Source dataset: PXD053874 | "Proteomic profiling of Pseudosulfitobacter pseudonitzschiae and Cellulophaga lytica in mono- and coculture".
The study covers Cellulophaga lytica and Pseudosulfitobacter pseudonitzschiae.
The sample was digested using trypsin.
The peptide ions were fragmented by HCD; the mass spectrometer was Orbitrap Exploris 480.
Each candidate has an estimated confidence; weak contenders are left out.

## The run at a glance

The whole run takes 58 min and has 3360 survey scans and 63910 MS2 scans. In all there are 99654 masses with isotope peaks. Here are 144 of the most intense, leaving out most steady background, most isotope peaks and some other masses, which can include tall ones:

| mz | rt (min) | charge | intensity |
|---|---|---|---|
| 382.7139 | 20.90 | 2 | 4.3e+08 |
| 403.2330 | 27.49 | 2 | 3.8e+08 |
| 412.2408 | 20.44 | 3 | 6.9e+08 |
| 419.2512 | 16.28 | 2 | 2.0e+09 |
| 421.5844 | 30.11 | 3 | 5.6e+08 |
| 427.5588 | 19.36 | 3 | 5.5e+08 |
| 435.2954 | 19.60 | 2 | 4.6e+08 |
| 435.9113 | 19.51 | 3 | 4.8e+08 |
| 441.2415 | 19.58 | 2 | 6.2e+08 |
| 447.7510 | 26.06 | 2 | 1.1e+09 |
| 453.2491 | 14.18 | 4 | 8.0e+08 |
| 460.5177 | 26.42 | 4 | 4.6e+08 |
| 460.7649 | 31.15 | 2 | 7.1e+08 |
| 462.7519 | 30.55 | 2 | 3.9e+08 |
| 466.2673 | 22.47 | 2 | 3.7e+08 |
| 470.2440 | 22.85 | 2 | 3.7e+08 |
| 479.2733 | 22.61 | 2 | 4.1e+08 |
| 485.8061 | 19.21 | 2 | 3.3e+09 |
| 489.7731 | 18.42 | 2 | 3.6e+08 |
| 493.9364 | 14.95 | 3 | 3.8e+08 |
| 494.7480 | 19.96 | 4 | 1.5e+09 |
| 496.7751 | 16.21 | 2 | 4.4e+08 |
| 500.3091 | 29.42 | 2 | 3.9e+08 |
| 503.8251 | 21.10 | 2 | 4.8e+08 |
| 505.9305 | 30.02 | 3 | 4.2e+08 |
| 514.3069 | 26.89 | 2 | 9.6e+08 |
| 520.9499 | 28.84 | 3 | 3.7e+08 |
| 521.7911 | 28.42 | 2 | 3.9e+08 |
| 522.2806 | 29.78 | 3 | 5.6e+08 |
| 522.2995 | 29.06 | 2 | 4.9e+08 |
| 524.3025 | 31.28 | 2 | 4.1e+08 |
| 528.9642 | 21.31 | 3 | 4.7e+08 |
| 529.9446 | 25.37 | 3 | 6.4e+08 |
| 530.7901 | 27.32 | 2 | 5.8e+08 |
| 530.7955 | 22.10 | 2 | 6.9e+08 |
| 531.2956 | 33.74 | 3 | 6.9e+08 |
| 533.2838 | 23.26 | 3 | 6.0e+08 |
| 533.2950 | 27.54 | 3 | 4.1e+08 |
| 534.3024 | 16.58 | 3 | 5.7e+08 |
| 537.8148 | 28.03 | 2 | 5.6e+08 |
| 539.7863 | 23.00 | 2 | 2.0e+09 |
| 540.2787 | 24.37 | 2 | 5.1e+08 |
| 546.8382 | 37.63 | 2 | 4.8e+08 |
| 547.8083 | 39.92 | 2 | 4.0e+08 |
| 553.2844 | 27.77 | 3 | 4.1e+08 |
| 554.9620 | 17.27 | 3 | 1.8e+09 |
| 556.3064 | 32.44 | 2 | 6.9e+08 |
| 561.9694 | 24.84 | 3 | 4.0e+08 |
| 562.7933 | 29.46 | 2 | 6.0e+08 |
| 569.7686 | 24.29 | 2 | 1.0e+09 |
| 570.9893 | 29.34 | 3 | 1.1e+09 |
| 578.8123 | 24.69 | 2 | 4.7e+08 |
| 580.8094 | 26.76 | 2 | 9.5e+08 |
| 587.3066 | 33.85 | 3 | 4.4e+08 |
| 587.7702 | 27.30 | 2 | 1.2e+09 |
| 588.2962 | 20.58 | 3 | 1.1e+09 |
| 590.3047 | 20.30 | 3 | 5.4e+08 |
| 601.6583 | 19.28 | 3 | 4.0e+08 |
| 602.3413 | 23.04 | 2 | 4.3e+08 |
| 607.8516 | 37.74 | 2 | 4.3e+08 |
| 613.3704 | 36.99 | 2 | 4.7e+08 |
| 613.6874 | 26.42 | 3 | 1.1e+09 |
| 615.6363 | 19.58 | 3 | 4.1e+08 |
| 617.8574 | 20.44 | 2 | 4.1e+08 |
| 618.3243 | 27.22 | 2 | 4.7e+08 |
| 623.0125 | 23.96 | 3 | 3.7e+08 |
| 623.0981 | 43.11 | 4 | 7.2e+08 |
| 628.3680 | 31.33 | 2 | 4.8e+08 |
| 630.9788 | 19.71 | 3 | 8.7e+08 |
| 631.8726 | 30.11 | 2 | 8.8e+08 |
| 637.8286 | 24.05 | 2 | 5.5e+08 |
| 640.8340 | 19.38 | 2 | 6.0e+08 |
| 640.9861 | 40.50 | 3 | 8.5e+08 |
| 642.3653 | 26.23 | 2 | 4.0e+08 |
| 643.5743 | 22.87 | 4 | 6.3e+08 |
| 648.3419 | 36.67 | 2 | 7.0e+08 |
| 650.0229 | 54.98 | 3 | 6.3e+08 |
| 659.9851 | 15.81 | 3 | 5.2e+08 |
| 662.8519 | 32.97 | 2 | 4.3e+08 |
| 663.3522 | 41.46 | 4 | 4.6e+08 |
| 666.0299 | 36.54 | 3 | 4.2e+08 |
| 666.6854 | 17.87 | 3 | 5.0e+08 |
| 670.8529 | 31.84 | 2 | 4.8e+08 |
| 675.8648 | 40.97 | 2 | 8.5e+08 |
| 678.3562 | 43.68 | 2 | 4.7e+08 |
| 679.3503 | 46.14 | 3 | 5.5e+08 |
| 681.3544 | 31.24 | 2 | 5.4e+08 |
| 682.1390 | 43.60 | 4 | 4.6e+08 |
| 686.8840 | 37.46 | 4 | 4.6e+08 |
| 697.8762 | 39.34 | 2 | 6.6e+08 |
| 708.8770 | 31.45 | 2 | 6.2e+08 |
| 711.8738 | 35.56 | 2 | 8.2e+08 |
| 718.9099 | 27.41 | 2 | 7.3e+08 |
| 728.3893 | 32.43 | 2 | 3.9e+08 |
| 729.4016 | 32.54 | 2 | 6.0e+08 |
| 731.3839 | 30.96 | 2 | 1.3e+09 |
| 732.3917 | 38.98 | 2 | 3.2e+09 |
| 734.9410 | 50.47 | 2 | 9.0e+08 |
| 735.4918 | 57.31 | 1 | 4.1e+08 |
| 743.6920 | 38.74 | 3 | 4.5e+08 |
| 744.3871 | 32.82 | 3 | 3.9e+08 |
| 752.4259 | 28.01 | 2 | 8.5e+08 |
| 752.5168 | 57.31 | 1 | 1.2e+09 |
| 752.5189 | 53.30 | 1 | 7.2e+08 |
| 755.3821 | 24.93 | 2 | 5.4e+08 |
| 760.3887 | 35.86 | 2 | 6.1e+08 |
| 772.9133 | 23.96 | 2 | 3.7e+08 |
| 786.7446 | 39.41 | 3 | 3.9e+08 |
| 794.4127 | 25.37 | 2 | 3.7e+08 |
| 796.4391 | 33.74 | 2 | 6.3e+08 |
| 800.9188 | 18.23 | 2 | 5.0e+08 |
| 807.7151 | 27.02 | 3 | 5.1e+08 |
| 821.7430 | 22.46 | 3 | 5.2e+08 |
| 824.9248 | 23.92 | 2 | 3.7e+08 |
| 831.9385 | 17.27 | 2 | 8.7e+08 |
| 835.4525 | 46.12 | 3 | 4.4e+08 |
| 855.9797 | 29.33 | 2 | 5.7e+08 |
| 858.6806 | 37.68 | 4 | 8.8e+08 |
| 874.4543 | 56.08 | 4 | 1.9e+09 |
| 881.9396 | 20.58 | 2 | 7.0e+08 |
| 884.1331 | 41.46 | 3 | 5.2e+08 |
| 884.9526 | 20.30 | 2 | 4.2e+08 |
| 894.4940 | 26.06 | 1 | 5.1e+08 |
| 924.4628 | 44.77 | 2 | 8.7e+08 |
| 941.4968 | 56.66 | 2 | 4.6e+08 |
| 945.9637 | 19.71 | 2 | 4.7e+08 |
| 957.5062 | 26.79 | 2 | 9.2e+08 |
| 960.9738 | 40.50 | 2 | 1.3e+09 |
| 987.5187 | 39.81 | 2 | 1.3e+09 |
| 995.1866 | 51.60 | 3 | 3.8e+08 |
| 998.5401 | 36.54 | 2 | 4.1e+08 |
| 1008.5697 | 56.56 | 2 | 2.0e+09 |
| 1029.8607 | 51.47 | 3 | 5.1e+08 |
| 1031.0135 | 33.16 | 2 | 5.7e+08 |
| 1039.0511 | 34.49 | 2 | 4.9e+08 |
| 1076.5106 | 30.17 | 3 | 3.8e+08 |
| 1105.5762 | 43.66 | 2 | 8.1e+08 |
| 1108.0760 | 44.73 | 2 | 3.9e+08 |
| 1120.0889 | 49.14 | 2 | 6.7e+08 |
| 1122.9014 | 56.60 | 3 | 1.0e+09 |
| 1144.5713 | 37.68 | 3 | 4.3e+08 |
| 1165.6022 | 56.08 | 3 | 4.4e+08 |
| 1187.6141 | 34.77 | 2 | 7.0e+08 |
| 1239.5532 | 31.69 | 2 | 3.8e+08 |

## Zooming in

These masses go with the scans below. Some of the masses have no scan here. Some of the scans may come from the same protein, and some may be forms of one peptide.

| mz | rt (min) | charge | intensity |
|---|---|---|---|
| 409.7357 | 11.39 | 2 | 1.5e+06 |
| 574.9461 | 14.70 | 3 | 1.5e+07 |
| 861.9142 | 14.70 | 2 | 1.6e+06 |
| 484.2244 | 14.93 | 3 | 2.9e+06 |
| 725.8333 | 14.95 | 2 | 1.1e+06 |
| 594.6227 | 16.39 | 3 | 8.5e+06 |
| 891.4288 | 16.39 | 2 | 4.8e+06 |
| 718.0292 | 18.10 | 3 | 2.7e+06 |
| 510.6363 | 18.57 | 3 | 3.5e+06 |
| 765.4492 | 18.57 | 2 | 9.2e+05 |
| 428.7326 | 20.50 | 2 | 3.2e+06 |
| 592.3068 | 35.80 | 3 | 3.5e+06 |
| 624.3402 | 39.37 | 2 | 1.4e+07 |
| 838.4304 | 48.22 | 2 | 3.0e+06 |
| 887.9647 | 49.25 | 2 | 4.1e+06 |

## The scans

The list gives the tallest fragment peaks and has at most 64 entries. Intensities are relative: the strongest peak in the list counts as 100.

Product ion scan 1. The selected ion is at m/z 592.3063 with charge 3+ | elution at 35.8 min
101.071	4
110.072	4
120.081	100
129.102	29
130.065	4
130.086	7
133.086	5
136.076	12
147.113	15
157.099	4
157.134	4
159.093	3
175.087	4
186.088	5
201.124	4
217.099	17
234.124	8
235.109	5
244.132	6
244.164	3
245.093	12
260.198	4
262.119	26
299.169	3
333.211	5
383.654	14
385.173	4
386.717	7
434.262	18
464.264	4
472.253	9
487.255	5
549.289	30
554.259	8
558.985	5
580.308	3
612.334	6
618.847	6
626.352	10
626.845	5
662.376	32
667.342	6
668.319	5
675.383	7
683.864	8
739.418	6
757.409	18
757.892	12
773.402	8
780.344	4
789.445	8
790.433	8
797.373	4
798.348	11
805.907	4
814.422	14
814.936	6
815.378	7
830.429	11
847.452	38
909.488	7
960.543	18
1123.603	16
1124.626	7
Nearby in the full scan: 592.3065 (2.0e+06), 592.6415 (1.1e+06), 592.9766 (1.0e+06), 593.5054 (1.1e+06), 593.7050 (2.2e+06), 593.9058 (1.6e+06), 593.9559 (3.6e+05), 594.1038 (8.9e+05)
Assignment: FNFDKYLGQIDTSVK, 0.99
From: D-lactate dehydrogenase (Cytochrome) (Celly_2821, F0RBI8)
Peak labels:
147.113 y1
333.211 y3
434.262 y4
549.289 y5
662.376 y6
790.433 y7
847.452 y8
960.543 y9
1123.603 y10
626.352 y11^2+
683.864 y12^2+
757.409 y13^2+
814.422 y14^2+
262.119 b2
815.378 b6
129.102 y1-18
130.086 y1-17
773.402 y7-17
386.717 y7-18^2+
830.429 y8-17
472.253 y9-17^2+
245.093 b2-17
797.373 b6-18
798.348 b6-17
805.907 b14-18^2+
234.124 a2
186.088 internal GQ
244.132 internal DK
554.259 internal FDKY
101.071 immonium Q
120.081 immonium F
136.076 immonium Y

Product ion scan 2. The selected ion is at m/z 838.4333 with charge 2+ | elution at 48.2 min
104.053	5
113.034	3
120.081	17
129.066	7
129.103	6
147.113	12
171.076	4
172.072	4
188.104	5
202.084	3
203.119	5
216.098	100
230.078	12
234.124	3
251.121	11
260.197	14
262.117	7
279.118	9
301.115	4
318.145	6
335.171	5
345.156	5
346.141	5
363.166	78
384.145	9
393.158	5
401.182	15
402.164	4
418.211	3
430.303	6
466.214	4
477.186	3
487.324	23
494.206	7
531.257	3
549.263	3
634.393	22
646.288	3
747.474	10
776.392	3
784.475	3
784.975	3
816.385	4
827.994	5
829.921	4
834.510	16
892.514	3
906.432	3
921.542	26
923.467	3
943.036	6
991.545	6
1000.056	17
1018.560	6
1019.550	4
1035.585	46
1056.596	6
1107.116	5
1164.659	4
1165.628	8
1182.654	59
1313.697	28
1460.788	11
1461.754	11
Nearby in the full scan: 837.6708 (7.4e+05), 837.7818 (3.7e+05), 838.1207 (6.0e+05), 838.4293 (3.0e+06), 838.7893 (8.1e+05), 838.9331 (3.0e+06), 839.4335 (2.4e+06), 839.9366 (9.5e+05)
Assignment: TNFMFNSSLFGGIIK, 0.99
From: D-lactate dehydrogenase (Cytochrome) (Celly_2821, F0RBI8)
Peak labels:
147.113 y1
260.197 y2
430.303 y4
487.324 y5
634.393 y6
747.474 y7
834.510 y8
921.542 y9
1035.585 y10
1182.654 y11
1313.697 y12
216.098 b2
363.166 b3
494.206 b4
129.103 y1-18
1018.560 y10-17
1165.628 y11-17
345.156 b3-18
346.141 b3-17
477.186 b4-17
188.104 a2
335.171 a3
466.214 a4
829.921 precursor-17^2+
202.084 internal NS
234.124 internal NF-28
251.121 internal FM-28
262.117 internal NF
279.118 internal FM
393.158 internal NFM
104.053 immonium M
120.081 immonium F

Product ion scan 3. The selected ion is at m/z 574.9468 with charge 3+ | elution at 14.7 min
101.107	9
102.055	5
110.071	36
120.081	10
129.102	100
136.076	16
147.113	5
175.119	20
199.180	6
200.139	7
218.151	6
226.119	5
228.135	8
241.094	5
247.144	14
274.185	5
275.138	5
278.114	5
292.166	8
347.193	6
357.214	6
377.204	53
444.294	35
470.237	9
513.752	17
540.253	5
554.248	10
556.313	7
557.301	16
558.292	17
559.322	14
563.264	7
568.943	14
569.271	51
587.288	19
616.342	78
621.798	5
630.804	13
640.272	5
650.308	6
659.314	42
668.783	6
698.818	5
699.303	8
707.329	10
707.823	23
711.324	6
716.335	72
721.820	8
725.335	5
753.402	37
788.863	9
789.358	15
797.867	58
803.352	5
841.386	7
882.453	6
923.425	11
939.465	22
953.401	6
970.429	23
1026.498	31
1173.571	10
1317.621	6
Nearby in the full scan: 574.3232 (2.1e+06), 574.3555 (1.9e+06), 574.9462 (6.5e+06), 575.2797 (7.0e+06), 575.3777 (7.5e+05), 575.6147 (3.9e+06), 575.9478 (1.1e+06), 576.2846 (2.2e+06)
Assignment: KYNGSFSGEHGDGIVR, 0.99
From: D-lactate dehydrogenase (Cytochrome) (Celly_2821, F0RBI8)
Peak labels:
175.119 y1
274.185 y2
444.294 y4
559.322 y5
616.342 y6
753.402 y7
377.204 y7^2+
882.453 y8
939.465 y9
470.237 y9^2+
1026.498 y10
513.752 y10^2+
1173.571 y11
587.288 y11^2+
630.804 y12^2+
1317.621 y13
659.314 y13^2+
716.335 y14^2+
797.867 y15^2+
292.166 b2
841.386 b8
970.429 b9
554.248 b10^2+
640.272 b12^2+
668.783 b13^2+
621.798 y12-18^2+
650.308 y13-18^2+
707.329 y14-18^2+
707.823 y14-17^2+
788.863 y15-18^2+
789.358 y15-17^2+
275.138 b2-17
953.401 b9-17
101.107 a1
568.943 precursor-18^3+
569.271 precursor-17^3+
278.114 internal YN
102.055 immonium E
110.071 immonium H
120.081 immonium F
136.076 immonium Y

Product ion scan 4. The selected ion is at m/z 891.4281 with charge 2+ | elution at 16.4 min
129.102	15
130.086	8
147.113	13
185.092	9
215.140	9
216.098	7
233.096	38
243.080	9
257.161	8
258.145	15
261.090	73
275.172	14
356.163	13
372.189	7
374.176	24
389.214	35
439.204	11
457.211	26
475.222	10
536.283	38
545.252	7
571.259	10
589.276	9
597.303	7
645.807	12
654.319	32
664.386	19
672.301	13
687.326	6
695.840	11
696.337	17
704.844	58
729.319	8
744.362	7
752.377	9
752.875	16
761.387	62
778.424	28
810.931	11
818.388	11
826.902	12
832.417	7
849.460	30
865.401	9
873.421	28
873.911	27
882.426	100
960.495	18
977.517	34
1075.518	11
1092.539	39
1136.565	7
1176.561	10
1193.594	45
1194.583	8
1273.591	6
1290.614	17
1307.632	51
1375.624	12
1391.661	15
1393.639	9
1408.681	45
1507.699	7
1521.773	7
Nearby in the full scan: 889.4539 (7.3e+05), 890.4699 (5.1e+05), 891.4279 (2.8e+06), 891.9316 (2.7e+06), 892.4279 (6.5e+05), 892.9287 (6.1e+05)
Assignment: EMLTNTDQANKFNQK, 0.99
From: D-lactate dehydrogenase (Cytochrome) (Celly_2821, F0RBI8)
Peak labels:
147.113 y1
275.172 y2
389.214 y3
536.283 y4
664.386 y5
778.424 y6
849.460 y7
977.517 y8
1092.539 y9
1193.594 y10
597.303 y10^2+
1307.632 y11
654.319 y11^2+
1408.681 y12
704.844 y12^2+
1521.773 y13
761.387 y13^2+
826.902 y14^2+
261.090 b2
374.176 b3
475.222 b4
1393.639 b12
1507.699 b13
129.102 y1-18
130.086 y1-17
257.161 y2-18
258.145 y2-17
372.189 y3-17
960.495 y8-17
1075.518 y9-17
1176.561 y10-17
1290.614 y11-17
645.807 y11-17^2+
1391.661 y12-17
695.840 y12-18^2+
696.337 y12-17^2+
752.377 y13-18^2+
752.875 y13-17^2+
243.080 b2-18
356.163 b3-18
457.211 b4-18
571.259 b5-18
672.301 b6-18
1375.624 b12-18
233.096 a2
882.426 precursor-18^2+
215.140 internal LT
216.098 internal TN

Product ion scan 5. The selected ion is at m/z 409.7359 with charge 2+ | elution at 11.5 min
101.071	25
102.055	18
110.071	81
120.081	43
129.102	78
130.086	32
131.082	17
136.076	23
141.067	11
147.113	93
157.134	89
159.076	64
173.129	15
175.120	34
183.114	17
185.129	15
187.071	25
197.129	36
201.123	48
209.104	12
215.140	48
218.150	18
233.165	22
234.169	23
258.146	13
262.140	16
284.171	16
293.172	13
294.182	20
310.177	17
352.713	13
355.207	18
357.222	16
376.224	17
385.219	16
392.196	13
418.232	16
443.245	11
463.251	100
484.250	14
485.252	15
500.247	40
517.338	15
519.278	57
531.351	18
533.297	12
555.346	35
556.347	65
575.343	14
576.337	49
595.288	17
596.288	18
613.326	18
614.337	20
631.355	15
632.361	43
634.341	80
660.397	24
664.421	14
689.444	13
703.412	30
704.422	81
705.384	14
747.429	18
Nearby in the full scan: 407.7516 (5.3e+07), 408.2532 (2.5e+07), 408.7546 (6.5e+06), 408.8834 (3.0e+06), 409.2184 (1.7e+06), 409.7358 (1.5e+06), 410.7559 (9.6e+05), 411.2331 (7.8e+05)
Assignment: AITTDVAK, 0.85
From: D-lactate dehydrogenase (Cytochrome) (Celly_2821, F0RBI8)
Peak labels:
147.113 y1
218.150 y2
533.297 y5
634.341 y6
747.429 y7
185.129 b2
129.102 y1-18
130.086 y1-17
201.123 y2-17
258.146 y5-18^2+
157.134 a2
Further peaks fit a co-eluting peptide: DIRDIQEAHK, charge 3, m/z 408.88; its peaks: y2 284.171, y3 355.207, b3 385.219, y4 484.250, b4 500.247

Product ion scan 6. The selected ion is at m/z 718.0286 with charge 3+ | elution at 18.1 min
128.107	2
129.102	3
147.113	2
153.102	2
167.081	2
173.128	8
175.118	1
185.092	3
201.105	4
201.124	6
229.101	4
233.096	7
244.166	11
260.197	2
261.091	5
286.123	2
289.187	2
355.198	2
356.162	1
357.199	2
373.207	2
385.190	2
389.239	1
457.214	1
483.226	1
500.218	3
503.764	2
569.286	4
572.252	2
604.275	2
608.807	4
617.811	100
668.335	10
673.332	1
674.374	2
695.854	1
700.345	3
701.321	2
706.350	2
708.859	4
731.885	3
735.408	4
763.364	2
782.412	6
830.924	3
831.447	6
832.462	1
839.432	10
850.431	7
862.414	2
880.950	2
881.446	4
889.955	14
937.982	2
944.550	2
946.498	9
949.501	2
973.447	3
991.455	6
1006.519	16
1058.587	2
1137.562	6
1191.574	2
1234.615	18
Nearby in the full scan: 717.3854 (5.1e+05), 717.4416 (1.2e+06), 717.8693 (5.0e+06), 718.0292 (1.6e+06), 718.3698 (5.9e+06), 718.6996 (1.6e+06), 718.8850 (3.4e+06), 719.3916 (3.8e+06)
Compared with scan 4, this peptide measures about 370.22 Da heavier. Recurring here: that scan's b2 and y1. Moved by the same mass, divided by the ion's charge: scan 4's y10^2+ to 782.412 (y13^2+ here), y11^2+ to 839.432 (y14^2+ here), y12^2+ to 889.955 (y15^2+ here), y13^2+ to 946.498 (y16^2+ here).
Assignment: EMLTNTDQANKFNQKELK, 0.99
From: D-lactate dehydrogenase (Cytochrome) (Celly_2821, F0RBI8)
Peak labels:
147.113 y1
260.197 y2
389.239 y3
674.374 y11^2+
731.885 y12^2+
782.412 y13^2+
839.432 y14^2+
889.955 y15^2+
946.498 y16^2+
261.091 b2
129.102 y1-18
830.924 y14-17^2+
880.950 y15-18^2+
881.446 y15-17^2+
937.982 y16-17^2+
356.162 b3-18
457.214 b4-18
233.096 a2

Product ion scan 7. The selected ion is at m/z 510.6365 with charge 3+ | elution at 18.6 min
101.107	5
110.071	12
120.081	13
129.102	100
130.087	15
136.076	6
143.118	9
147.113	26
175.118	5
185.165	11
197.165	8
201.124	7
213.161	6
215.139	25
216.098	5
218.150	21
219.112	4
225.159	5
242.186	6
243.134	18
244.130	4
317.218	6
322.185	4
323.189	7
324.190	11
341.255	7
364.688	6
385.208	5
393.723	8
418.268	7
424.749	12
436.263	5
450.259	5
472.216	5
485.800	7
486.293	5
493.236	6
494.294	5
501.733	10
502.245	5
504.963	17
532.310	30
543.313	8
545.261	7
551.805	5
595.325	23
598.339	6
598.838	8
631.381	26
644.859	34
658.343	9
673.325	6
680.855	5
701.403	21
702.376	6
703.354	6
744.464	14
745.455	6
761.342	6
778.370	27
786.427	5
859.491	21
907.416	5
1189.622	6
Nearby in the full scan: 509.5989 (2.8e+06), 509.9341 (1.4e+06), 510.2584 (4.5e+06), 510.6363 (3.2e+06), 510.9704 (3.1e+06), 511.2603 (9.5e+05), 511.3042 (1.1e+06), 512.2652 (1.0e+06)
Assignment: KLVSDKDLVNTVAK, 0.99
From: D-lactate dehydrogenase (Cytochrome) (Celly_2821, F0RBI8)
Peak labels:
147.113 y1
218.150 y2
317.218 y3
418.268 y4
532.310 y5
631.381 y6
744.464 y7
859.491 y8
494.294 y9^2+
551.805 y10^2+
595.325 y11^2+
644.859 y12^2+
701.403 y13^2+
242.186 b2
341.255 b3
543.313 b5
786.427 b7
393.723 b7^2+
450.259 b8^2+
129.102 y1-18
130.087 y1-17
201.124 y2-17
225.159 b2-17
385.208 b7-17^2+
598.339 b11-18^2+
598.838 b11-17^2+
101.107 a1
504.963 precursor-17^3+
185.165 internal LV-28
213.161 internal LV
216.098 internal NT
244.130 internal DK

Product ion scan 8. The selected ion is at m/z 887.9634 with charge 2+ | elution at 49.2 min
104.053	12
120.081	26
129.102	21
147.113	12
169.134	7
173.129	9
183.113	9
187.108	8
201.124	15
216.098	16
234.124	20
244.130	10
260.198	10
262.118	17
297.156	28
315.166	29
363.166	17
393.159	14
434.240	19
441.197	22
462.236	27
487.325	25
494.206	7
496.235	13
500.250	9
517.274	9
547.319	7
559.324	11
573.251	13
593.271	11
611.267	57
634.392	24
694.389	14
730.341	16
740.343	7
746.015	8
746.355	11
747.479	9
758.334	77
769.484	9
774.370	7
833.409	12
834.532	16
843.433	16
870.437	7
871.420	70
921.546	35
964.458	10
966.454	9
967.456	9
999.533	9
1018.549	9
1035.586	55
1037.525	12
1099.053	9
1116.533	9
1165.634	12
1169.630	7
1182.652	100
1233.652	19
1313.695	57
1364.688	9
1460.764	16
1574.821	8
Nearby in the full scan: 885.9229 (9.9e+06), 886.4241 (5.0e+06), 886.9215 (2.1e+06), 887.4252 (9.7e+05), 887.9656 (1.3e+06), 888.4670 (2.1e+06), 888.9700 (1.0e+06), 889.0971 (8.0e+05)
Compared with scan 2, the neutral mass is about 99.06 Da heavier. The peaks in common include that scan's y2, y5, y6, y7, y9, y10, y11 and y12. Shifted by that mass: scan 2's b2 to 315.166 (b3 here), b3 to 462.236 (b4 here), b4 to 593.271 (b5 here).
Assignment: VTNFMFNSSLFGGIIK, 0.99
From: D-lactate dehydrogenase (Cytochrome) (Celly_2821, F0RBI8)
Peak labels:
147.113 y1
260.198 y2
487.325 y5
634.392 y6
747.479 y7
921.546 y9
1035.586 y10
1182.652 y11
1313.695 y12
1460.764 y13
1574.821 y14
201.124 b2
315.166 b3
462.236 b4
593.271 b5
740.343 b6
129.102 y1-18
1018.549 y10-17
1165.634 y11-17
183.113 b2-18
297.156 b3-18
173.129 a2
434.240 a4
216.098 internal TN
234.124 internal NF-28
262.118 internal NF
363.166 internal TNF
393.159 internal NFM
494.206 internal TNFM
104.053 immonium M
120.081 immonium F

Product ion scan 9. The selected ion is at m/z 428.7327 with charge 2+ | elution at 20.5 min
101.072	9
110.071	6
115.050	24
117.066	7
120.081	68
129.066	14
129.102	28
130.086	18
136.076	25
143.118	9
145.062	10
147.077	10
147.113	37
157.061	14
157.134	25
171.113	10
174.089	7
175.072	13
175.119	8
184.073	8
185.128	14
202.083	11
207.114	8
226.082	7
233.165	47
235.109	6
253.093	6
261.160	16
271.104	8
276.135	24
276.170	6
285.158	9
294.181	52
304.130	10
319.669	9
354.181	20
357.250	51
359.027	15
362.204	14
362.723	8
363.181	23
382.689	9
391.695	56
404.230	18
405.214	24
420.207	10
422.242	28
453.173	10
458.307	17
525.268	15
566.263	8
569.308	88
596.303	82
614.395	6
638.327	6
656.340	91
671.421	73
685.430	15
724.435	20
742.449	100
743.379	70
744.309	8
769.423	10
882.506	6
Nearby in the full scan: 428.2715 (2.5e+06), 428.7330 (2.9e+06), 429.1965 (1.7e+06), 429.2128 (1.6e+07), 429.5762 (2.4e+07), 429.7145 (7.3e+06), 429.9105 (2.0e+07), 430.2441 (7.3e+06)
Assignment: LFAYNTK, 0.90
From: D-lactate dehydrogenase (Cytochrome) (Celly_2821, F0RBI8)
Peak labels:
147.113 y1
362.204 y3
525.268 y4
596.303 y5
743.379 y6
261.160 b2
129.102 y1-18
130.086 y1-17
363.181 y6-18^2+
233.165 a2
120.081 immonium F
136.076 immonium Y
Further peaks fit a co-eluting peptide: GGSSFQFK, charge 2, m/z 429.21; its peaks: b2 115.050, b3 202.083, y2 294.181, y3 422.242, y4 569.308, y5 656.340

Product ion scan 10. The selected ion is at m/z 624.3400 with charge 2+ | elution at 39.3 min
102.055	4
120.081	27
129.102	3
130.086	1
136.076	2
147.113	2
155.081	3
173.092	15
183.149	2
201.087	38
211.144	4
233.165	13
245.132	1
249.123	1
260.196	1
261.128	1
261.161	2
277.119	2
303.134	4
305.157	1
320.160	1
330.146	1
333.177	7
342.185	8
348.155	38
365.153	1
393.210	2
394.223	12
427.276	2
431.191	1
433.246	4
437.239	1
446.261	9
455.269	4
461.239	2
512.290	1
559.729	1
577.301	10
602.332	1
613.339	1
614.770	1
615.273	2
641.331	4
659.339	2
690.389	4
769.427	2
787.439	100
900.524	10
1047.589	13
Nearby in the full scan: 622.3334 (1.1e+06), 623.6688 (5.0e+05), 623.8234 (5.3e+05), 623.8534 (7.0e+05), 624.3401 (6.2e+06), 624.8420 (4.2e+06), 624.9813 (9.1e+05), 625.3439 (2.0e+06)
Assignment: AEFIPLMIGEK, 0.99
From: D-lactate dehydrogenase (Cytochrome) (Celly_2821, F0RBI8)
Peak labels:
147.113 y1
333.177 y3
446.261 y4
577.301 y5
690.389 y6
787.439 y7
394.223 y7^2+
900.524 y8
1047.589 y9
201.087 b2
348.155 b3
461.239 b4
129.102 y1-18
130.086 y1-17
769.427 y7-18
330.146 b3-18
173.092 a2
320.160 a3
433.246 a4
183.149 internal IP-28
211.144 internal IP
233.165 internal FI-28
245.132 internal LM
249.123 internal EF-28
261.161 internal FI
277.119 internal EF
342.185 internal PLM
455.269 internal IPLM
512.290 internal PLMIG
641.331 internal PLMIGE
102.055 immonium E
120.081 immonium F

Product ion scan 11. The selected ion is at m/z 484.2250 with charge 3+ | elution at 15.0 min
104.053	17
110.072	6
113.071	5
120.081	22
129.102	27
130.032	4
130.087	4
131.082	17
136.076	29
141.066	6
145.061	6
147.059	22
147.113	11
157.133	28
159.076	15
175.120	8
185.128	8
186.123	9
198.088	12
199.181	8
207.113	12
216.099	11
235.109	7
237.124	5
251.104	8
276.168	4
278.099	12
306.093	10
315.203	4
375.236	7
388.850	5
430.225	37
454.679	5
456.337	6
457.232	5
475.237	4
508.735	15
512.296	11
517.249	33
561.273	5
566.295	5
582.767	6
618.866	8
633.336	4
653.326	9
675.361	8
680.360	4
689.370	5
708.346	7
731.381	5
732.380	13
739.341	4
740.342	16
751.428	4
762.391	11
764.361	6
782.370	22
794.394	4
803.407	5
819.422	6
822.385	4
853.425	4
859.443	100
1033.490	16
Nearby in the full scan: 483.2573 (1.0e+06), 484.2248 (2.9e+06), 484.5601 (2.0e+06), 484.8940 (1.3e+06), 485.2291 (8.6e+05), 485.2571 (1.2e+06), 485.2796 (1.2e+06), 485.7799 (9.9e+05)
Assignment: ASGAMC[+71.0371]PSYHVTR, 0.90
From: D-lactate dehydrogenase (Cytochrome) (Celly_2821, F0RBI8)
Peak labels:
175.120 y1
276.168 y2
375.236 y3
512.296 y4
675.361 y5
762.391 y6
859.443 y7
430.225 y7^2+
1033.490 y8
517.249 y8^2+
582.767 y9^2+
159.076 b2
216.099 b3
508.735 y8-17^2+
141.066 b2-18
198.088 b3-18
131.082 a2
145.061 internal SG
251.104 internal SY
278.099 internal MC[+71.0371]-28
306.093 internal MC[+71.0371]
104.053 immonium M
110.072 immonium H
136.076 immonium Y

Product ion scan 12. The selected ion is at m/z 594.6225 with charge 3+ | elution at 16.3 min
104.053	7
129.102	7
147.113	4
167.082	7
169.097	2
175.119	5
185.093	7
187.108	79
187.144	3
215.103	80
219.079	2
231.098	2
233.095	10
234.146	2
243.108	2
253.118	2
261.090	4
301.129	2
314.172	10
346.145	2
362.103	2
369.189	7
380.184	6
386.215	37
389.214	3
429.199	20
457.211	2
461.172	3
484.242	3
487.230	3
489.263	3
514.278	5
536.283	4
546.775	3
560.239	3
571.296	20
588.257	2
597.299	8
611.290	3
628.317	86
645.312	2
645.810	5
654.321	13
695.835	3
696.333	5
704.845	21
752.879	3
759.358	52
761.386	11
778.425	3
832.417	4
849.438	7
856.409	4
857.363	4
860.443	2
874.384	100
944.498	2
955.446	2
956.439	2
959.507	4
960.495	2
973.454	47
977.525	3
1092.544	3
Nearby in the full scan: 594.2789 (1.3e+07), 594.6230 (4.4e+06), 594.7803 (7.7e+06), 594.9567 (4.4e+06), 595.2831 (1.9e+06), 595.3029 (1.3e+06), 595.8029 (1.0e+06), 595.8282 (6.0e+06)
Same neutral mass as scan 4, at another charge and at about the same time. The peaks in common include that scan's y4, y6, y8, y9, y10^2+, y11^2+, y12^2+ and y13^2+.
Assignment: EMLTNTDQANKFNQK, 0.99
From: D-lactate dehydrogenase (Cytochrome) (Celly_2821, F0RBI8)
Peak labels:
147.113 y1
389.214 y3
536.283 y4
778.425 y6
977.525 y8
489.263 y8^2+
1092.544 y9
546.775 y9^2+
597.299 y10^2+
654.321 y11^2+
704.845 y12^2+
761.386 y13^2+
261.090 b2
129.102 y1-18
960.495 y8-17
645.312 y11-18^2+
645.810 y11-17^2+
695.835 y12-18^2+
696.333 y12-17^2+
752.879 y13-17^2+
457.211 b4-18
233.095 a2
104.053 immonium M
Further peaks fit a co-eluting peptide: DVVDMGGQPNR, charge 2, m/z 594.28; its peaks: y1 175.119, b2 215.103, b3 314.172, y3 386.215, b4 429.199, b5 560.239, y5 571.296, y6 628.317, y7 759.358, y8 874.384, y9 973.454

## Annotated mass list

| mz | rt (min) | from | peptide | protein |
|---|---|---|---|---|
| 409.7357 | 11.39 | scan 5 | AITTDVAK | D-lactate dehydrogenase (Cytochrome) (F0RBI8) |
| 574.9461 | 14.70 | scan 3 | KYNGSFSGEHGDGIVR | D-lactate dehydrogenase (Cytochrome) (F0RBI8) |
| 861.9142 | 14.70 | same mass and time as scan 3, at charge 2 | KYNGSFSGEHGDGIVR | D-lactate dehydrogenase (Cytochrome) (F0RBI8) |
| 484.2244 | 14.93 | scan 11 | ASGAMC[+71.0371]PSYHVTR | D-lactate dehydrogenase (Cytochrome) (F0RBI8) |
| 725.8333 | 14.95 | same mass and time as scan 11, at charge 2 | ASGAMC[+71.0371]PSYHVTR | D-lactate dehydrogenase (Cytochrome) (F0RBI8) |
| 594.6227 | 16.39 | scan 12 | EMLTNTDQANKFNQK | D-lactate dehydrogenase (Cytochrome) (F0RBI8) |
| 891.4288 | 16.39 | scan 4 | EMLTNTDQANKFNQK | D-lactate dehydrogenase (Cytochrome) (F0RBI8) |
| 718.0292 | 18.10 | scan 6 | EMLTNTDQANKFNQKELK | D-lactate dehydrogenase (Cytochrome) (F0RBI8) |
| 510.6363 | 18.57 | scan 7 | KLVSDKDLVNTVAK | D-lactate dehydrogenase (Cytochrome) (F0RBI8) |
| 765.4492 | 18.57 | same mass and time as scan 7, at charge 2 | KLVSDKDLVNTVAK | D-lactate dehydrogenase (Cytochrome) (F0RBI8) |
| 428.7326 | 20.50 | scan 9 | LFAYNTK | D-lactate dehydrogenase (Cytochrome) (F0RBI8) |
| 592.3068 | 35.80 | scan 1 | FNFDKYLGQIDTSVK | D-lactate dehydrogenase (Cytochrome) (F0RBI8) |
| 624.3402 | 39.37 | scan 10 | AEFIPLMIGEK | D-lactate dehydrogenase (Cytochrome) (F0RBI8) |
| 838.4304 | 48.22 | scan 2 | TNFMFNSSLFGGIIK | D-lactate dehydrogenase (Cytochrome) (F0RBI8) |
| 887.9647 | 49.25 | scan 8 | VTNFMFNSSLFGGIIK | D-lactate dehydrogenase (Cytochrome) (F0RBI8) |

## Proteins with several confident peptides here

- Scans 1, 2, 3, 4, 5, 6, 7, 8, 9, 10, 11 and 12: 11 peptides of D-lactate dehydrogenase (Cytochrome) (Celly_2821, F0RBI8). These scans cover residues 462-469, 473-499, 574-586, 601-618, 663-669, 680-695, 712-726 and 820-833 of its 968 residues.